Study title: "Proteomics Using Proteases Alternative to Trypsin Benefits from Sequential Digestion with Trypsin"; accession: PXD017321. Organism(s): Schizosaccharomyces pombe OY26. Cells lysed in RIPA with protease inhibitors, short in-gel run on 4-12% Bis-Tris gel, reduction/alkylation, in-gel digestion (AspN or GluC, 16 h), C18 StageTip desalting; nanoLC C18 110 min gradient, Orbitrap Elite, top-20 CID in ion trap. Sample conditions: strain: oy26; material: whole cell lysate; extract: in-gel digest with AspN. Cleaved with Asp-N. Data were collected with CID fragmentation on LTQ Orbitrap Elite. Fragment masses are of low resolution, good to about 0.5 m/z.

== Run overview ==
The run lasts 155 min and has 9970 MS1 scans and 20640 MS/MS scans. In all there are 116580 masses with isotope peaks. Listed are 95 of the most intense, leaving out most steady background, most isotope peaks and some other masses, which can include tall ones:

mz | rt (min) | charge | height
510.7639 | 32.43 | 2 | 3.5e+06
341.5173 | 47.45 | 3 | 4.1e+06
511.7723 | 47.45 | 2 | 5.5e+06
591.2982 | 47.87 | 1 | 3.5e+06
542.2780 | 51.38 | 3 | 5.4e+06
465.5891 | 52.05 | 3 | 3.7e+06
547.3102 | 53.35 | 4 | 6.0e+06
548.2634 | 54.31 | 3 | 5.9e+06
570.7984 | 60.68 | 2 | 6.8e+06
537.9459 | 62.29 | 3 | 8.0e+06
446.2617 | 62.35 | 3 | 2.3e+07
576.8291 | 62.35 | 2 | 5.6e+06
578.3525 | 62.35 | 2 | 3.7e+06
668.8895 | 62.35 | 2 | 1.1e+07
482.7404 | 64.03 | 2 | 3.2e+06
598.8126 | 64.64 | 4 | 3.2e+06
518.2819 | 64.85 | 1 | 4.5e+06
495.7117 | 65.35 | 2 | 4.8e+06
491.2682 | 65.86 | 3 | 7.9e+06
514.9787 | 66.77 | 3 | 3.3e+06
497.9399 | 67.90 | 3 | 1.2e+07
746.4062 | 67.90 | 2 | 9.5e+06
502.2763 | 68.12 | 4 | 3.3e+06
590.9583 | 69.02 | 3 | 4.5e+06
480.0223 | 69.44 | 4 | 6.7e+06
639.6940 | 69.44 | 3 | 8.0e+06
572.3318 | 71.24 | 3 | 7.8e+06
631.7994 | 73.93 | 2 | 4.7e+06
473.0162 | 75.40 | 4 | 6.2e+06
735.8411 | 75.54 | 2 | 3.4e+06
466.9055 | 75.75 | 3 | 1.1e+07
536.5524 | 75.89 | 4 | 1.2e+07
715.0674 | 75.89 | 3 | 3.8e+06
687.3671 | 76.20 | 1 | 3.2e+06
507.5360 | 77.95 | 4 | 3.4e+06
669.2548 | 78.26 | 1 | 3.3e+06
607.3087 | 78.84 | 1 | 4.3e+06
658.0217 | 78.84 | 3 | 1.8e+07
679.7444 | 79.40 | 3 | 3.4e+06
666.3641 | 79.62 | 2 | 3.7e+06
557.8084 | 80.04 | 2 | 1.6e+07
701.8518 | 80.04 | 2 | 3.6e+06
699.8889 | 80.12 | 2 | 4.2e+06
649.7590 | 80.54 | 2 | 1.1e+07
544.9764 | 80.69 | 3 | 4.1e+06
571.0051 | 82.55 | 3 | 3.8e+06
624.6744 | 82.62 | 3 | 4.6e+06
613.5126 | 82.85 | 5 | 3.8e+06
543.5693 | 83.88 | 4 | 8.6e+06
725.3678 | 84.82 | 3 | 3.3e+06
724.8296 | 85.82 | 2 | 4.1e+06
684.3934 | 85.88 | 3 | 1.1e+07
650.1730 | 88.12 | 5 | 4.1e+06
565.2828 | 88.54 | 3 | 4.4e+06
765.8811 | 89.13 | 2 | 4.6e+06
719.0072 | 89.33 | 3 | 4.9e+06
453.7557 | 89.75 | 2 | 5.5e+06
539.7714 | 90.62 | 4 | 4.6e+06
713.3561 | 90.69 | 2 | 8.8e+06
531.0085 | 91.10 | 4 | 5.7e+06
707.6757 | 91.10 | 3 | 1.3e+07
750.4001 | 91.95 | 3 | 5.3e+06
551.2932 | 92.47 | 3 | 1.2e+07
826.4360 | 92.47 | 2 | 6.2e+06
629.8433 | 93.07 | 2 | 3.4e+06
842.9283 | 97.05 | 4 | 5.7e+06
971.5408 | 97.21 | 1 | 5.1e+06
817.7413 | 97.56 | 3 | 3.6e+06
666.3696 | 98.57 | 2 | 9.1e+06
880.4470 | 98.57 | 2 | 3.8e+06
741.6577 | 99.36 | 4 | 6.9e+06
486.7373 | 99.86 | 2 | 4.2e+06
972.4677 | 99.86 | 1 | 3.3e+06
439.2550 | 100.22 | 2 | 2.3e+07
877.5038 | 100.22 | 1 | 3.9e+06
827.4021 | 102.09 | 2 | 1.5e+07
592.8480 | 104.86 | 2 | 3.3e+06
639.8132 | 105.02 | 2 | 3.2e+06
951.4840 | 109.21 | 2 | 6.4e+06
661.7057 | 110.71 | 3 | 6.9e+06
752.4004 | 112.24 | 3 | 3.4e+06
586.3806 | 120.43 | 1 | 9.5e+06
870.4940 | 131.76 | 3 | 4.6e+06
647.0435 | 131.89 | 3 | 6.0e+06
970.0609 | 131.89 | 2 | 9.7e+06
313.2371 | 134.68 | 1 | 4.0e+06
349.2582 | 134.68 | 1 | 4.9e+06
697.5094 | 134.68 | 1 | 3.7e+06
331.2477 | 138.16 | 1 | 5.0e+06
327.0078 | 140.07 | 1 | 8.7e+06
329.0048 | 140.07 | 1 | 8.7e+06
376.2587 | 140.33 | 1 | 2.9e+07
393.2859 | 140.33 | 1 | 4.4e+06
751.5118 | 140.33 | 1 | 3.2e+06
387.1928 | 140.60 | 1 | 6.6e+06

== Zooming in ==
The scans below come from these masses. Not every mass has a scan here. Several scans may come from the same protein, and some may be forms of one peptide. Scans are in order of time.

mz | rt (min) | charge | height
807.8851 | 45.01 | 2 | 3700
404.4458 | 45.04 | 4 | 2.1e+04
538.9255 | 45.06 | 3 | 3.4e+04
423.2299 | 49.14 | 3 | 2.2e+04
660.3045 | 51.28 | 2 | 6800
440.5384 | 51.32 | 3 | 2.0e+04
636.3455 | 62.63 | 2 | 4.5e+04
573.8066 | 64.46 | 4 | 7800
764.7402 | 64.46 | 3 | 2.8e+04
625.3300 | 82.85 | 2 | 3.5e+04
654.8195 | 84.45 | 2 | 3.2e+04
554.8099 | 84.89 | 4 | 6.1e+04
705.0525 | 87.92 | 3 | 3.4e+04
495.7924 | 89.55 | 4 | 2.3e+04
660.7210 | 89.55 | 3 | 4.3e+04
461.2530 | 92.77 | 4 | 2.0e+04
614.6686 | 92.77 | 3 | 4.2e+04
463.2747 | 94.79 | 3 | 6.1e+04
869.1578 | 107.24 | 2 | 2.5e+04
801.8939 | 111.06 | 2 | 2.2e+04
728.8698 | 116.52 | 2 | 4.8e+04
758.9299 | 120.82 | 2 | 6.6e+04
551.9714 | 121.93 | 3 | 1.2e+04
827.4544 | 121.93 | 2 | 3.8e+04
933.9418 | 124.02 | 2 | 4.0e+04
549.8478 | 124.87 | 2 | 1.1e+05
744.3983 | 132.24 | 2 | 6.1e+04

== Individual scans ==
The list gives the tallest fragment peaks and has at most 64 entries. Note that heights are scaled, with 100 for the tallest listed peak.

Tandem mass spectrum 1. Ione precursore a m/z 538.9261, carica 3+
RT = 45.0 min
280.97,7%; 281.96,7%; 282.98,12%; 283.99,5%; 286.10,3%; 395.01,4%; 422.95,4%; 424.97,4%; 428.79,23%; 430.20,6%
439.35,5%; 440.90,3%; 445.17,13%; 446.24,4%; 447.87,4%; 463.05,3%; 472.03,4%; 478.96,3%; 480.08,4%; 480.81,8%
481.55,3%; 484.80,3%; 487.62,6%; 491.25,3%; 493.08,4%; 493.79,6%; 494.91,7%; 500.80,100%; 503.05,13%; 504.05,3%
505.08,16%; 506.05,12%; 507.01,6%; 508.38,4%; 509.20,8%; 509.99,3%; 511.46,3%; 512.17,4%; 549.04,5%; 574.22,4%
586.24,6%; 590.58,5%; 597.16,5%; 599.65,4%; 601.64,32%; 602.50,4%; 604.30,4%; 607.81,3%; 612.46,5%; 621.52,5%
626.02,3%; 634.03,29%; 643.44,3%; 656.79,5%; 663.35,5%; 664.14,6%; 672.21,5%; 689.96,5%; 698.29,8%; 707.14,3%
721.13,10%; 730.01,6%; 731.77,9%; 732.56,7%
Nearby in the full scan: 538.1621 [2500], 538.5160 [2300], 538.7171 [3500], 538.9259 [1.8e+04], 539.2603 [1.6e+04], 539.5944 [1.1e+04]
Assigned peaks: 445.17 is y4, 574.22 is y5, 428.79 is y10³⁺, 500.80 is y12³⁺, 698.29 is y11-NH3²⁺ or y11-H2O²⁺, 721.13 is b12²⁺ or y6, 446.24 is y4 isotope
Best hit: DSESYRRFEAAQR
Certainty: almost certain
Source protein: Glucosidase 2 subunit beta (gtb1, Q9USH8)

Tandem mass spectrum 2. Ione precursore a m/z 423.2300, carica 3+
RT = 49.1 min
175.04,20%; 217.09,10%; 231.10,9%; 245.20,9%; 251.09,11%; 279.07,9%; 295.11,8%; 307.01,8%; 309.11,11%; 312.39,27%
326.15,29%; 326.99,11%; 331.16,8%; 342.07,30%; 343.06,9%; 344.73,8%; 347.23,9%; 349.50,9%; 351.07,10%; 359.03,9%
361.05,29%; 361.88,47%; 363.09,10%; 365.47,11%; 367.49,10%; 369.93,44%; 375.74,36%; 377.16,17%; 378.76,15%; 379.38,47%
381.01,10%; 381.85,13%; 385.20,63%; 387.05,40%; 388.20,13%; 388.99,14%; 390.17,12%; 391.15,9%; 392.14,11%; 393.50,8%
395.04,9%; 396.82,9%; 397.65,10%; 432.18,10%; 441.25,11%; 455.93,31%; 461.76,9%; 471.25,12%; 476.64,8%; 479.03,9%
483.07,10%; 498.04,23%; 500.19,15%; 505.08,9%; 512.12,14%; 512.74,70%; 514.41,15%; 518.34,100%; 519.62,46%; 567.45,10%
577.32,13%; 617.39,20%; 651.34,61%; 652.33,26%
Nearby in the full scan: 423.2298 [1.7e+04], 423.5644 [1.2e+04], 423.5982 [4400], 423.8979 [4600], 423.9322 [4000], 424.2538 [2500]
Assigned peaks: 518.34 is y4, 617.39 is y5, 455.93 is y7²⁺, 512.74 is y8²⁺, 342.07 is y8³⁺, 385.20 is y9³⁺, 651.34 is b5, 326.15 is b5²⁺, 375.74 is b6²⁺, 483.07 is b8²⁺, 217.09 is a2, 652.33 is b5 isotope
Best hit: DEIRHVLTER
Certainty: almost certain
Source protein: Serine/threonine-protein kinase sid2 (sid2, Q09898)

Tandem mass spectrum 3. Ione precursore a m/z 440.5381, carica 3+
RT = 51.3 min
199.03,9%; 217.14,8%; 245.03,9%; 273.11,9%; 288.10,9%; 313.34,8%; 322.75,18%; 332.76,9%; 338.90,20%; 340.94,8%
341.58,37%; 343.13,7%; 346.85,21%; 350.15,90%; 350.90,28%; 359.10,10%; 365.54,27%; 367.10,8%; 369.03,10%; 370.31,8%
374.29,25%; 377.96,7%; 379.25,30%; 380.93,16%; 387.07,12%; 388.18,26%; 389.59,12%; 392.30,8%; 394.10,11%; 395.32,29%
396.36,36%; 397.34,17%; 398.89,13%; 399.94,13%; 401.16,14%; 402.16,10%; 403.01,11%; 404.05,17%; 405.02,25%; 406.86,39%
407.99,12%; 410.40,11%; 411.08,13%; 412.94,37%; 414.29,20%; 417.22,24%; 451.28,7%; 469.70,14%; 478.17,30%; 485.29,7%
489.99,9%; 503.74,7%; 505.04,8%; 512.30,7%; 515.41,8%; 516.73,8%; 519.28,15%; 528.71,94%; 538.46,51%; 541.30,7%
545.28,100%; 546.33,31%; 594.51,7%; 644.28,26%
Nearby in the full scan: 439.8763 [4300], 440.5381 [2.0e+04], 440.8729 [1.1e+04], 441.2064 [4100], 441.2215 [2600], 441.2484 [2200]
Assigned peaks: 288.10 is y2, 417.22 is y3, 545.28 is y4, 338.90 is y5²⁺, 538.46 is y8²⁺, 245.03 is b2, 401.16 is b3, 644.28 is b5, 322.75 is b5²⁺, 388.18 is b6²⁺, 516.73 is b8²⁺, 451.28 is y7-H2O²⁺, 217.14 is a2, 546.33 is y4 isotope
Best hit: DERNEMQERL
Certainty: almost certain
Source protein: Glucosidase 2 subunit beta (gtb1, Q9USH8)

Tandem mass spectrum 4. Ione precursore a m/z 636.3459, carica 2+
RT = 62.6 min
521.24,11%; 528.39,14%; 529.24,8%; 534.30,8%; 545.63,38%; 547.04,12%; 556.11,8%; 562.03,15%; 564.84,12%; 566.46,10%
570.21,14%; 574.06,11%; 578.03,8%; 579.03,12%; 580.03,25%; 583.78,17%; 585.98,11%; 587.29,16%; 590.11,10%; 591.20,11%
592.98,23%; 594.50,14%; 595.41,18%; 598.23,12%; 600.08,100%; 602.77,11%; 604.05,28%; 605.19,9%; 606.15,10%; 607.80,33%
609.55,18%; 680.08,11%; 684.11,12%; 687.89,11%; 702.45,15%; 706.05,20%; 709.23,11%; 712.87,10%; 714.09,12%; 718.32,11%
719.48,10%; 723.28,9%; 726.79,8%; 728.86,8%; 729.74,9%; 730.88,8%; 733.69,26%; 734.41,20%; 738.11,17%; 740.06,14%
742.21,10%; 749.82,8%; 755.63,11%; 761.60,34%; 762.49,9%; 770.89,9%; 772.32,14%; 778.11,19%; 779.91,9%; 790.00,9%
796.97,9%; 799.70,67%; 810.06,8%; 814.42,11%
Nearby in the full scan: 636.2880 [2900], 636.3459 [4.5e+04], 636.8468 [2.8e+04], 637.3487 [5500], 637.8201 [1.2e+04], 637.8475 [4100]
Assigned peaks: none
Best hit: none found

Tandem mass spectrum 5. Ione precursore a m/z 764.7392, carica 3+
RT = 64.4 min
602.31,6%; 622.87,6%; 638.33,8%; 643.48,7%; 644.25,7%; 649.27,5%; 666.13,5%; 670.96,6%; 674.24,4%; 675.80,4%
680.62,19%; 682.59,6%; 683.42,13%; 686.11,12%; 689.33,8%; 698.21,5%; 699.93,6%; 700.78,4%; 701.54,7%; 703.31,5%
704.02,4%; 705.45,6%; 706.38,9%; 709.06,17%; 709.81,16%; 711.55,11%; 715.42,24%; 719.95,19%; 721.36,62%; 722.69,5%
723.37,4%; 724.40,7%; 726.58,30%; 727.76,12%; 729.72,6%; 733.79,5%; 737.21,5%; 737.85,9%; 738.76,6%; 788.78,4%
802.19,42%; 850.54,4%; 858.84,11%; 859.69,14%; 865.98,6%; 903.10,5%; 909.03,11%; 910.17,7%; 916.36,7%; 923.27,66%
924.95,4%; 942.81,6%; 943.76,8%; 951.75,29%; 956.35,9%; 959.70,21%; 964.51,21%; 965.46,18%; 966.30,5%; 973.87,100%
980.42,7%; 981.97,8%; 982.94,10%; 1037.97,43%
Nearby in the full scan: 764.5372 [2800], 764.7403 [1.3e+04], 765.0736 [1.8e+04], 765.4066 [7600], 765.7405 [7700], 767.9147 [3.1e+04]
Assigned peaks: 726.58 is y19³⁺, 737.85 is b13²⁺, 802.19 is b14²⁺, 858.84 is b15²⁺, 923.27 is b16²⁺, 973.87 is b17²⁺, 1037.97 is b18²⁺, 964.51 is b17-H2O²⁺, 721.36 is b19³⁺ or a6
Best hit: DSNLRYVAQRTGLQNQTKSL
Certainty: highly likely
Source protein: Signal recognition particle subunit srp68 (srp68, O74436)

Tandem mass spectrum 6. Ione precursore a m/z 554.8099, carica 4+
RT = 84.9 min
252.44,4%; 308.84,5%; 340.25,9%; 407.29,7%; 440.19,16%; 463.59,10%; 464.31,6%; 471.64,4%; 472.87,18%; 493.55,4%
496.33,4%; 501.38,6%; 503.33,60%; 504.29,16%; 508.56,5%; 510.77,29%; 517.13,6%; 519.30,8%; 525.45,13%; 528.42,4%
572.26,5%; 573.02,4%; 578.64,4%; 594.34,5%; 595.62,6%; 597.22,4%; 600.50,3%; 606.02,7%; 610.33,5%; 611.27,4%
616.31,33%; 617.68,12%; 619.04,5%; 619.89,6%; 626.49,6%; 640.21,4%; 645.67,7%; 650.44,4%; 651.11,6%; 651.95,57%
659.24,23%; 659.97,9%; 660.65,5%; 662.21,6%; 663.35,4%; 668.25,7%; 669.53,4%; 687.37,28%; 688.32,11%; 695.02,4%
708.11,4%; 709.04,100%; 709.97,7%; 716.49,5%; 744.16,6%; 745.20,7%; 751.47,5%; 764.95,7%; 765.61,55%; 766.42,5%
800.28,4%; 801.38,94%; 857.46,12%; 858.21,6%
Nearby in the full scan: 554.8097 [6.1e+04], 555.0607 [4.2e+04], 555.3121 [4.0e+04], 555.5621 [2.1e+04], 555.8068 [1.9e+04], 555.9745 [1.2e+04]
Assigned peaks: 340.25 is y3, 503.33 is y4, 616.31 is y5, 687.37 is y6, 659.24 is b11²⁺, 440.19 is b11³⁺, 709.04 is b12²⁺, 765.61 is b13²⁺, 510.77 is b13³⁺, 801.38 is b14²⁺, 857.46 is b15²⁺, 504.29 is y4 isotope, 688.32 is y6 isotope
Best hit: DQRVKIEHPDVVLALYAIH
Certainty: almost certain
Source protein: Signal recognition particle subunit srp68 (srp68, O74436)

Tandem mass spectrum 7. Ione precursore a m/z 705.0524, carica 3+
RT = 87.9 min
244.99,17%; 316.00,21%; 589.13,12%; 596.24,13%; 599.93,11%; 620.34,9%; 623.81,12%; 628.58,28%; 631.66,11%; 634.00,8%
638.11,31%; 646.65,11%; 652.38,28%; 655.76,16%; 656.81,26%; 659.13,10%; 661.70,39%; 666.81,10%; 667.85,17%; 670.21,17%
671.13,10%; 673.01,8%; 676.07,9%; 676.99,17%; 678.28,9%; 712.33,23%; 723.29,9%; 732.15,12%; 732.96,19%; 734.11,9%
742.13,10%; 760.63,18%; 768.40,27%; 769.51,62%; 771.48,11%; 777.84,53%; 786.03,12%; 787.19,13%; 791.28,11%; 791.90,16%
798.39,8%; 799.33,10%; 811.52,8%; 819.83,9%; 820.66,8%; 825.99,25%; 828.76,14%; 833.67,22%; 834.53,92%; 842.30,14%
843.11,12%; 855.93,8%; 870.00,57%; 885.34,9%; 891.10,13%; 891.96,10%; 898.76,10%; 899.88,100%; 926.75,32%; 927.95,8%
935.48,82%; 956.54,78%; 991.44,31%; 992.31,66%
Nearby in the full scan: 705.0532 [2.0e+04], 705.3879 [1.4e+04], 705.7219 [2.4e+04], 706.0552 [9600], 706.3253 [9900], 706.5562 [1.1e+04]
Assigned peaks: 956.54 is y8, 742.13 is y12²⁺, 777.84 is y13²⁺, 899.88 is y15²⁺, 935.48 is y16²⁺, 244.99 is b2, 316.00 is b3, 786.03 is b13²⁺, 842.30 is b14²⁺, 991.44 is b17²⁺, 661.70 is b17³⁺, 811.52 is y7-NH3
Best hit: DEAMLALREKQRELINAI
Certainty: almost certain
Source protein: RNA cytidine acetyltransferase (nat10, P87115)

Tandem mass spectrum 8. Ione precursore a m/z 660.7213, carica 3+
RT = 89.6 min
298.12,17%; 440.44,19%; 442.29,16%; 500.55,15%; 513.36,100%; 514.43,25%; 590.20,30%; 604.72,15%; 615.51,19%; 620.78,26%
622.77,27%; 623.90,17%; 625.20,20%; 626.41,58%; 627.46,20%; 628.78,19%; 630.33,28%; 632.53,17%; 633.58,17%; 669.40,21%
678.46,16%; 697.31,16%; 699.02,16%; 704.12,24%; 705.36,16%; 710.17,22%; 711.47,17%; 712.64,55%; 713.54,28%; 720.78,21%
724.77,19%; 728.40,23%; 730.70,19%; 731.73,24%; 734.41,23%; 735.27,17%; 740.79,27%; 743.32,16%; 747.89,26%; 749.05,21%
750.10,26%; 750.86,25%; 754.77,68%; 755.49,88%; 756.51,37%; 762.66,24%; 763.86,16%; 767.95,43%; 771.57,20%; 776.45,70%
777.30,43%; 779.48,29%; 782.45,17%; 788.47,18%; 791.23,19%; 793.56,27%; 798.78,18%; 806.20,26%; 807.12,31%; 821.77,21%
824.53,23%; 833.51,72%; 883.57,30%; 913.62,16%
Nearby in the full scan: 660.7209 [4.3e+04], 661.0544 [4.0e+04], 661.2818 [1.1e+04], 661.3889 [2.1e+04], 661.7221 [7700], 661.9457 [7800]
Assigned peaks: 513.36 is y5, 626.41 is y6, 755.49 is y7, 883.57 is y8, 712.64 is y13²⁺, 776.45 is y14²⁺, 913.62 is b8, 734.41 is b13²⁺, 298.12 is b3-H2O, 514.43 is y5 isotope, 627.46 is y6 isotope, 756.51 is y7 isotope
Best hit: DSIIKNIEIAKELPGIAR
Certainty: highly likely
Source protein: Signal recognition particle subunit srp68 (srp68, O74436)

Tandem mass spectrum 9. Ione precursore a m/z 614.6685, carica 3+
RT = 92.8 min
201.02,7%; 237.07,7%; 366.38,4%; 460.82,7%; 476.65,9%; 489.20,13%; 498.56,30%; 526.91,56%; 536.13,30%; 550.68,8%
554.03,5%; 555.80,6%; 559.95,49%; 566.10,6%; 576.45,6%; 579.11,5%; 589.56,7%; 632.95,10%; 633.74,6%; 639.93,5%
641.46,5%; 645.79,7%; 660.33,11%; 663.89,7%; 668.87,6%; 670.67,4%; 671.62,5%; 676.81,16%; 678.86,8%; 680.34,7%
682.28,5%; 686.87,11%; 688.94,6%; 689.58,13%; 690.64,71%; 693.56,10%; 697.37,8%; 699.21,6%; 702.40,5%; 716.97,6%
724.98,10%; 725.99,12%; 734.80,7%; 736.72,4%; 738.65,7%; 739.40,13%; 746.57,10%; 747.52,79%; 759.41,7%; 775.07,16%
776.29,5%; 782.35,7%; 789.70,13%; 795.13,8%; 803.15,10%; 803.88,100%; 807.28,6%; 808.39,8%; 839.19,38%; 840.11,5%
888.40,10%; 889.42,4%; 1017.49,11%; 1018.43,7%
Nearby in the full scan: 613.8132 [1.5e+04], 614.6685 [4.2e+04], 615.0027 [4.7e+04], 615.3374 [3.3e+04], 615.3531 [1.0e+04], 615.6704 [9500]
Assigned peaks: 237.07 is y2, 697.37 is y6, 759.41 is b6, 888.40 is b7, 1017.49 is b8, 690.64 is b11²⁺, 803.88 is b13²⁺, 536.13 is b13³⁺, 839.19 is b14²⁺, 559.95 is b14³⁺, 808.39 is y7-NH3, 201.02 is a2, 498.56 is b12³⁺ or b4, 889.42 is b7 isotope, 1018.43 is b8 isotope
Best hit: DILRNFEEKPHLIAF
Certainty: almost certain
Source protein: Signal recognition particle subunit srp68 (srp68, O74436)

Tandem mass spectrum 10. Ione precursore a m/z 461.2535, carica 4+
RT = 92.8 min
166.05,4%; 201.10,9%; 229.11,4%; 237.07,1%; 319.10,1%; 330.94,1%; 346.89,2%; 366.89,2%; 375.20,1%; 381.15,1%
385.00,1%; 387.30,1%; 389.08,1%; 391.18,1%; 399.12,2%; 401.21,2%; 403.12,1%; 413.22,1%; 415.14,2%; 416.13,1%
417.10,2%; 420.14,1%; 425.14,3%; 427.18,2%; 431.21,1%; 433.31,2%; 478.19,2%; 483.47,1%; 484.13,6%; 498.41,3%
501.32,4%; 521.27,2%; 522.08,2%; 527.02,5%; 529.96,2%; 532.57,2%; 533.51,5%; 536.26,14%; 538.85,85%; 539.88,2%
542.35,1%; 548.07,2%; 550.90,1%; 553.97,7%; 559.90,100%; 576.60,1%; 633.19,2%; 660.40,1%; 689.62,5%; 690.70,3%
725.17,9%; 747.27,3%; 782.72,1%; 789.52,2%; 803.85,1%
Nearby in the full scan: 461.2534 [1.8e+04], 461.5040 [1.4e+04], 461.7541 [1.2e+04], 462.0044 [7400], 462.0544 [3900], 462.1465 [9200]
Assigned peaks: 166.05 is y1, 538.85 is y13³⁺, 229.11 is b2, 536.26 is b13³⁺, 559.90 is b14³⁺, 201.10 is a2
Best hit: DILRNFEEKPHLIAF
Certainty: almost certain
Source protein: Signal recognition particle subunit srp68 (srp68, O74436)

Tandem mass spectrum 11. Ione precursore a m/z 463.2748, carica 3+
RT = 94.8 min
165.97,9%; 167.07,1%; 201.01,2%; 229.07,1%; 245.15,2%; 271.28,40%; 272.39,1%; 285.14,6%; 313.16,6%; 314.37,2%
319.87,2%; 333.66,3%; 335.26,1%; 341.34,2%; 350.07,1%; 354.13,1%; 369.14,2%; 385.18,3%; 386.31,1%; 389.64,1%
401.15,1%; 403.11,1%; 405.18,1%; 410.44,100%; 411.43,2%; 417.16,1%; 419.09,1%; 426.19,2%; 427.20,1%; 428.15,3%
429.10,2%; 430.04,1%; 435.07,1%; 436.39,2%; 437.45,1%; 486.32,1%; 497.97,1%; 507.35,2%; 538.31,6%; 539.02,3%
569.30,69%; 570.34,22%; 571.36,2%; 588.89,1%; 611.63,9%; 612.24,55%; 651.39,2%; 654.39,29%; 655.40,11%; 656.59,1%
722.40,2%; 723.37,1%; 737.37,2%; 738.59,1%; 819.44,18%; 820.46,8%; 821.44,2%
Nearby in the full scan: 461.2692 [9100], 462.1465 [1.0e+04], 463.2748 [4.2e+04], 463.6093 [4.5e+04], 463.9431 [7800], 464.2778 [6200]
Assigned peaks: 165.97 is y1, 313.16 is y2, 426.19 is y3, 722.40 is y6, 819.44 is y7, 410.44 is y7²⁺, 385.18 is b3, 569.30 is b5, 285.14 is b5²⁺, 333.66 is b6²⁺, 737.37 is b7, 369.14 is b7²⁺, 538.31 is b10²⁺, 612.24 is b11²⁺, 201.01 is a2, 386.31 is b3 isotope, 570.34 is b5 isotope, 820.46 is y7 isotope
Best hit: DIRAIPAKPLFF
Certainty: almost certain
Source protein: Signal recognition particle subunit srp68 (srp68, O74436)

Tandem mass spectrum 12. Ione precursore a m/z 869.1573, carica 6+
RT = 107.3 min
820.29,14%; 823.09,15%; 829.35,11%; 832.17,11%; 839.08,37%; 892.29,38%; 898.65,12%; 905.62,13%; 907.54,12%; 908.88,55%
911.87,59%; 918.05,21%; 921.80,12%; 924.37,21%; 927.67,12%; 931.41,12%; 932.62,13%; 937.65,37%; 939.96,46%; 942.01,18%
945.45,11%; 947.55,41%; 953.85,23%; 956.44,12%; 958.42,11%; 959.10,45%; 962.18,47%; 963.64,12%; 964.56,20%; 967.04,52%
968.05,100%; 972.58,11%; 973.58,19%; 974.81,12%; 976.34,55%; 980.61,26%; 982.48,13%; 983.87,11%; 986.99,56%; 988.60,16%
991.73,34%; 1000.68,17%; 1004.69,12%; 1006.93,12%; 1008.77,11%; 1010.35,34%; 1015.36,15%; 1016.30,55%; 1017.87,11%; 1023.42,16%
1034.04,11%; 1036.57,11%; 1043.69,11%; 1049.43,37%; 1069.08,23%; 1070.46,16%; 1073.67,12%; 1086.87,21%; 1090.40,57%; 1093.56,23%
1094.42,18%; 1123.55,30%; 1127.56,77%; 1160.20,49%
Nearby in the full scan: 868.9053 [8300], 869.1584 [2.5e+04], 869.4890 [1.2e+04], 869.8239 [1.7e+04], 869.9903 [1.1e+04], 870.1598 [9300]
Assigned peaks: none
Best hit: unidentified

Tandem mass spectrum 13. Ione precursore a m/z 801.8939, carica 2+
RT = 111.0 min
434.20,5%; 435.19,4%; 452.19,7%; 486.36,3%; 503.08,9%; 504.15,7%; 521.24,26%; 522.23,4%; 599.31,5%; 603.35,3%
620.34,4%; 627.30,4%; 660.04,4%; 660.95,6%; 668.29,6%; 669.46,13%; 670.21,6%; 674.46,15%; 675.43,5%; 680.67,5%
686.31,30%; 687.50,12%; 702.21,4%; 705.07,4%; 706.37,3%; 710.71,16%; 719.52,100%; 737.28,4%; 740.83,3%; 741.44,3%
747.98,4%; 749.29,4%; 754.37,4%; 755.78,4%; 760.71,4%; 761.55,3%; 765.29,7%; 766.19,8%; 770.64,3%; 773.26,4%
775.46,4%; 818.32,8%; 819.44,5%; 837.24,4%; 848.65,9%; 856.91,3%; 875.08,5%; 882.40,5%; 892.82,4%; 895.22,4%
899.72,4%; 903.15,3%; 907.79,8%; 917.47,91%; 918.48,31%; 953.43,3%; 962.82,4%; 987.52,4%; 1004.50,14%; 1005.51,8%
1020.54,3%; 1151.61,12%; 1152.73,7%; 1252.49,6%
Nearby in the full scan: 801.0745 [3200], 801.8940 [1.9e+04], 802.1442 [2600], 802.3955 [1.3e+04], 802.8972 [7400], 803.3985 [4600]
Assigned peaks: 452.19 is y4, 599.31 is y5, 686.31 is y6, 818.32 is b7, 917.47 is b8, 1004.50 is b9, 503.08 is b9²⁺, 1151.61 is b10, 719.52 is b13²⁺, 434.20 is y4-H2O, 668.29 is y6-H2O, 987.52 is b9-NH3, 687.50 is y6 isotope, 819.44 is b7 isotope, 918.48 is b8 isotope, 1005.51 is b9 isotope, 1152.73 is b10 isotope
Best hit: DQFGKELVSFTNAF
Certainty: almost certain
Source protein: Signal recognition particle subunit srp68 (srp68, O74436)

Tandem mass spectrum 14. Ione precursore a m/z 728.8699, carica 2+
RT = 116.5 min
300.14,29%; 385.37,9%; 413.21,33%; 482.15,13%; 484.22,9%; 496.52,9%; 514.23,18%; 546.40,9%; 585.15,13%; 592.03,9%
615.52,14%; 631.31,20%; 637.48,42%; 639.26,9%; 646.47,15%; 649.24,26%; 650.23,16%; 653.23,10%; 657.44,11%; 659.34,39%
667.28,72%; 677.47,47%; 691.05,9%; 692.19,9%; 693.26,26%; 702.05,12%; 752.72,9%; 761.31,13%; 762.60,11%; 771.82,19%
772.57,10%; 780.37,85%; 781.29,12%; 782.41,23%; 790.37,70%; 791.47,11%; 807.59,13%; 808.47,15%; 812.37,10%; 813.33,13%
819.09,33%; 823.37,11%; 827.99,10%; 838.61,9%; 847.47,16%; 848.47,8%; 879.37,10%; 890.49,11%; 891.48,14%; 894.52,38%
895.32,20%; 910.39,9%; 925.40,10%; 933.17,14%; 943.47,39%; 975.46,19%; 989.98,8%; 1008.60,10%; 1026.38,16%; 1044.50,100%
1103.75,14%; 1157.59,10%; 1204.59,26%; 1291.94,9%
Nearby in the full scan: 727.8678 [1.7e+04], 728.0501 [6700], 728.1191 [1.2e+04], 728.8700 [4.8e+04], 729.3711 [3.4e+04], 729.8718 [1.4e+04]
Assigned peaks: 482.15 is y4, 667.28 is y6, 780.37 is y7, 943.47 is y8, 1044.50 is y9, 1157.59 is y10, 300.14 is b3, 413.21 is b4, 514.23 is b5, 677.47 is b6, 790.37 is b7, 847.47 is b8, 975.46 is b9, 1204.59 is b11, 925.40 is y8-H2O, 659.34 is b6-H2O, 781.29 is y7 isotope, 791.47 is b7 isotope, 848.47 is b8 isotope
Best hit: DLAITYLGQQTSF
Certainty: almost certain
Source protein: Signal recognition particle subunit srp68 (srp68, O74436)

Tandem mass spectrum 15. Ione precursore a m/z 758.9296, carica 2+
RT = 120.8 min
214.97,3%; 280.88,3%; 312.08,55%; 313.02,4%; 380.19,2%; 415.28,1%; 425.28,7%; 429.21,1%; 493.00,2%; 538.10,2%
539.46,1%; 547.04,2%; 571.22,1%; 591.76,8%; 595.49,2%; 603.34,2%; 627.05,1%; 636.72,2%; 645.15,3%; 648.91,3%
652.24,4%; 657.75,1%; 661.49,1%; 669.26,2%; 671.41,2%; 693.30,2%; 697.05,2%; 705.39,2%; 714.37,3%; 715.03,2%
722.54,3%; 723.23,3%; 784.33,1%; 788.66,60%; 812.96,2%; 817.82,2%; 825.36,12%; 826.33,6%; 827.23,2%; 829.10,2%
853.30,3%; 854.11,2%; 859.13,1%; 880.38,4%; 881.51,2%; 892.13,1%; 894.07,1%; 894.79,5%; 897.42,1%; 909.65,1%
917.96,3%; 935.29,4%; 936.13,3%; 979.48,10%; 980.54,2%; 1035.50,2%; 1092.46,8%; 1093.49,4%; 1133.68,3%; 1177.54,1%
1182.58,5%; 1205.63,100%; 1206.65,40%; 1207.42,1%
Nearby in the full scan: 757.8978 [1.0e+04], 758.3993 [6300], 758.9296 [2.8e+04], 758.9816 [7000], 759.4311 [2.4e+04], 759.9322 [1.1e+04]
Assigned peaks: 214.97 is y2, 312.08 is y3, 425.28 is y4, 880.38 is b8, 979.48 is b9, 1092.46 is b10, 1205.63 is b11, 705.39 is a7, 881.51 is b8 isotope, 980.54 is b9 isotope, 1093.49 is b10 isotope, 1206.65 is b11 isotope
Best hit: DAPAHQLFVLLPPV
Certainty: almost certain
Source protein: RNA cytidine acetyltransferase (nat10, P87115)

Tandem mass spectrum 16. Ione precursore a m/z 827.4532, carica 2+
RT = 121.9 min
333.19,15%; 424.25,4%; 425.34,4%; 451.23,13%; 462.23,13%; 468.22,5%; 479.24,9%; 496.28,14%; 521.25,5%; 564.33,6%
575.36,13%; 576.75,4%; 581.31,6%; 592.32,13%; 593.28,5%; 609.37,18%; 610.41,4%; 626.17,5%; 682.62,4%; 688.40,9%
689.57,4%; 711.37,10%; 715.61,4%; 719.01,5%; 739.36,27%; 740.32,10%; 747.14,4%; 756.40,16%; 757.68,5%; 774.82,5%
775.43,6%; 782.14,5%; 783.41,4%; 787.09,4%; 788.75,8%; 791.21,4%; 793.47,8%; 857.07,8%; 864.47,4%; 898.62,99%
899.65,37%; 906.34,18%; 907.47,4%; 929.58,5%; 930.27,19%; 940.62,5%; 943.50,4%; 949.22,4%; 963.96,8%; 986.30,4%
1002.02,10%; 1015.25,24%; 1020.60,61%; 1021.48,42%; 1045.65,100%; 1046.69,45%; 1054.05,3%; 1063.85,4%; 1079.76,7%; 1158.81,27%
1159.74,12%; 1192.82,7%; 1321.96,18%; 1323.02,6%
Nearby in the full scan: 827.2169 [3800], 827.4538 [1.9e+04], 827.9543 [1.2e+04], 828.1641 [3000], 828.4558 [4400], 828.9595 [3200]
Assigned peaks: 462.23 is y4, 575.36 is y5, 688.40 is y6, 898.62 is y8, 1045.65 is y9, 1158.81 is y10, 496.28 is b4, 609.37 is b5, 756.40 is b6, 1079.76 is b9, 1192.82 is b10, 479.24 is b4-NH3, 592.32 is b5-NH3, 739.36 is b6-NH3, 468.22 is a4, 581.31 is a5, 333.19 is b3 or y3, 1321.96 is y11 or b11, 593.28 is b5-NH3 isotope, 610.41 is b5 isotope, 689.57 is y6 isotope, 740.32 is b6-NH3 isotope, 899.65 is y8 isotope, 1046.69 is y9 isotope, 1159.74 is y10 isotope
Best hit: ANFYIFPLLLEARS
Certainty: almost certain
Source protein: Signal recognition particle subunit srp68 (srp68, O74436)

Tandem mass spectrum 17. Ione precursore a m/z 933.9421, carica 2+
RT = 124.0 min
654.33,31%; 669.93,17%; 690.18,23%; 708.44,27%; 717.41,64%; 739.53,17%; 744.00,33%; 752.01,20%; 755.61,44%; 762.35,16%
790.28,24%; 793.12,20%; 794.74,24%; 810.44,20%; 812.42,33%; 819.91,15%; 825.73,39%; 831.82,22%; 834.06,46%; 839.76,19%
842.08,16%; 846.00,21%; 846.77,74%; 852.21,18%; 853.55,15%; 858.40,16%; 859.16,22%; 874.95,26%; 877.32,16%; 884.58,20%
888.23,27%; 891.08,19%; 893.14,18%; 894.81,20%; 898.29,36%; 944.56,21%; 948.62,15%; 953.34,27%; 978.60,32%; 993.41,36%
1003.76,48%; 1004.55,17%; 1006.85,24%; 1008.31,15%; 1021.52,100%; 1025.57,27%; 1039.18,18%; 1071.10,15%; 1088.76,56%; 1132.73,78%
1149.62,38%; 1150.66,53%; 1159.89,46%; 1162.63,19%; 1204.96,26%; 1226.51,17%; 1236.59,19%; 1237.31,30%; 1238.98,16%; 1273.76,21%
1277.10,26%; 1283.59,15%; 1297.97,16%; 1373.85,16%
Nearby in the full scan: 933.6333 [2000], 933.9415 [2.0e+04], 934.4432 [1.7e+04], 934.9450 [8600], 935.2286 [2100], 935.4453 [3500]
Assigned peaks: 717.41 is y6, 846.77 is y7, 1088.76 is y9, 1159.89 is y10, 1373.85 is y12, 708.44 is b6, 1021.52 is b9, 1150.66 is b10, 762.35 is b7-NH3
Best hit: DSYQTLAELEPSWNLT
Certainty: highly likely
Source protein: Signal recognition particle subunit srp68 (srp68, O74436)

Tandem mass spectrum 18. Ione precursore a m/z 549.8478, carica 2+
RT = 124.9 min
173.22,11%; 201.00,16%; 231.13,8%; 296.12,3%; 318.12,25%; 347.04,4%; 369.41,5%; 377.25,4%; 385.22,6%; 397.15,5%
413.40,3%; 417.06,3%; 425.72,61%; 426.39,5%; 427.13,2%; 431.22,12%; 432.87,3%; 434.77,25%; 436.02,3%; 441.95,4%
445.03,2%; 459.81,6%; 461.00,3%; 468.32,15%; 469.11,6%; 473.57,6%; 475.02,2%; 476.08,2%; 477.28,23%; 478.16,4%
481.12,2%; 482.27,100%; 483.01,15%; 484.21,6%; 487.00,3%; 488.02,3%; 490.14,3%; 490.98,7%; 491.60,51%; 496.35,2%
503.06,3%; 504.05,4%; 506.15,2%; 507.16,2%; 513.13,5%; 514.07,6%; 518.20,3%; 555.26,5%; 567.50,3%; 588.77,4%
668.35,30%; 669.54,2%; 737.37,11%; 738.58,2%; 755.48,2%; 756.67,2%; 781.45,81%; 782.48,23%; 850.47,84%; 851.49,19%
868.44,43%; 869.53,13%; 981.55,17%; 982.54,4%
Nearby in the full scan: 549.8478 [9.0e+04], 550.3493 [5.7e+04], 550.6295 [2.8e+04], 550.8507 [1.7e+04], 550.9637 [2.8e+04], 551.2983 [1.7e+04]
Assigned peaks: 231.13 is y2, 318.12 is y3, 431.22 is y4, 385.22 is b3, 555.26 is b5, 668.35 is b6, 781.45 is b7, 868.44 is b8, 434.77 is b8²⁺, 981.55 is b9, 850.47 is b8-H2O, 201.00 is a2, 669.54 is b6 isotope, 782.48 is b7 isotope, 869.53 is b8 isotope, 982.54 is b9 isotope
Best hit: DLRVALLSLV
Certainty: almost certain
Source protein: Glucosidase 2 subunit beta (gtb1, Q9USH8)

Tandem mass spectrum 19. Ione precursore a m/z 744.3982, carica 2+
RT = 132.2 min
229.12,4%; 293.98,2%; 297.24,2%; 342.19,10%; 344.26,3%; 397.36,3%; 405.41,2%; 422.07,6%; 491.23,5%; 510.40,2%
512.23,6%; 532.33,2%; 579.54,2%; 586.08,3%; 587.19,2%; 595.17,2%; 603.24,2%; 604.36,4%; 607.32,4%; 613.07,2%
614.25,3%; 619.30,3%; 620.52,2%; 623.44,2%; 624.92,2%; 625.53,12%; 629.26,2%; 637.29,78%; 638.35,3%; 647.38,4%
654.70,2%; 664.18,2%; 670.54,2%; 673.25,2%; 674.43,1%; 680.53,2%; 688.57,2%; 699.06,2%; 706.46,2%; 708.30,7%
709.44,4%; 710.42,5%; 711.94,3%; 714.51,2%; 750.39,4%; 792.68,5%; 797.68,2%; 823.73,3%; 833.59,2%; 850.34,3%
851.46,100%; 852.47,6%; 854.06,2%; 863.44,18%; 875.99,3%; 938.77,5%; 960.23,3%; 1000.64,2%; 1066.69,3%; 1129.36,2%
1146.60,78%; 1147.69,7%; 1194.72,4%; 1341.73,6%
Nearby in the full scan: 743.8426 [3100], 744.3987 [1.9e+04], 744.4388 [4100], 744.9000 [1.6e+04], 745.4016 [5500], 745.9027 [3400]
Assigned peaks: 422.07 is y3, 637.29 is y5, 750.39 is y6, 863.44 is y7, 1146.60 is y9, 229.12 is b2, 342.19 is b3, 625.53 is b5, 851.46 is b7, 1066.69 is b9, 1194.72 is b10, 1341.73 is b11, 619.30 is y5-H2O, 607.32 is b5-H2O, 833.59 is b7-H2O, 710.42 is a6, 638.35 is y5 isotope, 852.47 is b7 isotope, 1147.69 is y9 isotope
Best hit: DLIPWLISQQFQ
Certainty: almost certain
Source protein: RNA cytidine acetyltransferase (nat10, P87115)

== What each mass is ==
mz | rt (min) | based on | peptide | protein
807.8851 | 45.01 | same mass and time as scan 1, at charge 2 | DSESYRRFEAAQR | gtb1
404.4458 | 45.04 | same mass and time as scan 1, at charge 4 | DSESYRRFEAAQR | gtb1
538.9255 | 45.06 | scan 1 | DSESYRRFEAAQR | gtb1
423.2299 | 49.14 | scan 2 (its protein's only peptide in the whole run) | DEIRHVLTER | sid2 (rests on one peptide)
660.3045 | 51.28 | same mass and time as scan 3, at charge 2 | DERNEMQERL | gtb1
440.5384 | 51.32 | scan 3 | DERNEMQERL | gtb1
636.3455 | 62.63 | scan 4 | unassigned | -
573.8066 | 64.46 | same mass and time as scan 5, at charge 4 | DSNLRYVAQRTGLQNQTKSL | srp68
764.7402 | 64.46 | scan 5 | DSNLRYVAQRTGLQNQTKSL | srp68
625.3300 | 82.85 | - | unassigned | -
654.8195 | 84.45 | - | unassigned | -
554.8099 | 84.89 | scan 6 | DQRVKIEHPDVVLALYAIH | srp68
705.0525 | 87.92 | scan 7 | DEAMLALREKQRELINAI | nat10
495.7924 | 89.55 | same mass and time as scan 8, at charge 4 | DSIIKNIEIAKELPGIAR | srp68
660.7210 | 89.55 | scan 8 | DSIIKNIEIAKELPGIAR | srp68
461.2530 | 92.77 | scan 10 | DILRNFEEKPHLIAF | srp68
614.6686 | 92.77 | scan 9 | DILRNFEEKPHLIAF | srp68
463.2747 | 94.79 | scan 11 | DIRAIPAKPLFF | srp68
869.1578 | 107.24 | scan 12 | unassigned | -
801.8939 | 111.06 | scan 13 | DQFGKELVSFTNAF | srp68
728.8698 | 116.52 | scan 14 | DLAITYLGQQTSF | srp68
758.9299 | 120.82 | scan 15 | DAPAHQLFVLLPPV | nat10
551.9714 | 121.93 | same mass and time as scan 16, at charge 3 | ANFYIFPLLLEARS | srp68
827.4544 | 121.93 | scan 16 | ANFYIFPLLLEARS | srp68
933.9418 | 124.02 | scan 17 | DSYQTLAELEPSWNLT | srp68
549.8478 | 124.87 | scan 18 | DLRVALLSLV | gtb1
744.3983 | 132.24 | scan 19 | DLIPWLISQQFQ | nat10

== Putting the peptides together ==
- Scans 1, 3 and 18: 3 peptides of Glucosidase 2 subunit beta (gtb1, Q9USH8). These scans cover residues 208-227 and 336-348 of its 506 residues.
- Scans 5, 6, 8, 9, 10, 11, 13, 14, 16 and 17: 9 peptides of Signal recognition particle subunit srp68 (srp68, O74436). These scans cover residues 57-70, 145-158, 227-246, 292-310, 398-415, 466-480, 523-538 and 541-565 of its 597 residues.
- Scans 7, 15 and 19: 3 peptides of RNA cytidine acetyltransferase (nat10, P87115). These scans cover residues 547-560, 600-611 and 953-970 of its 1033 residues.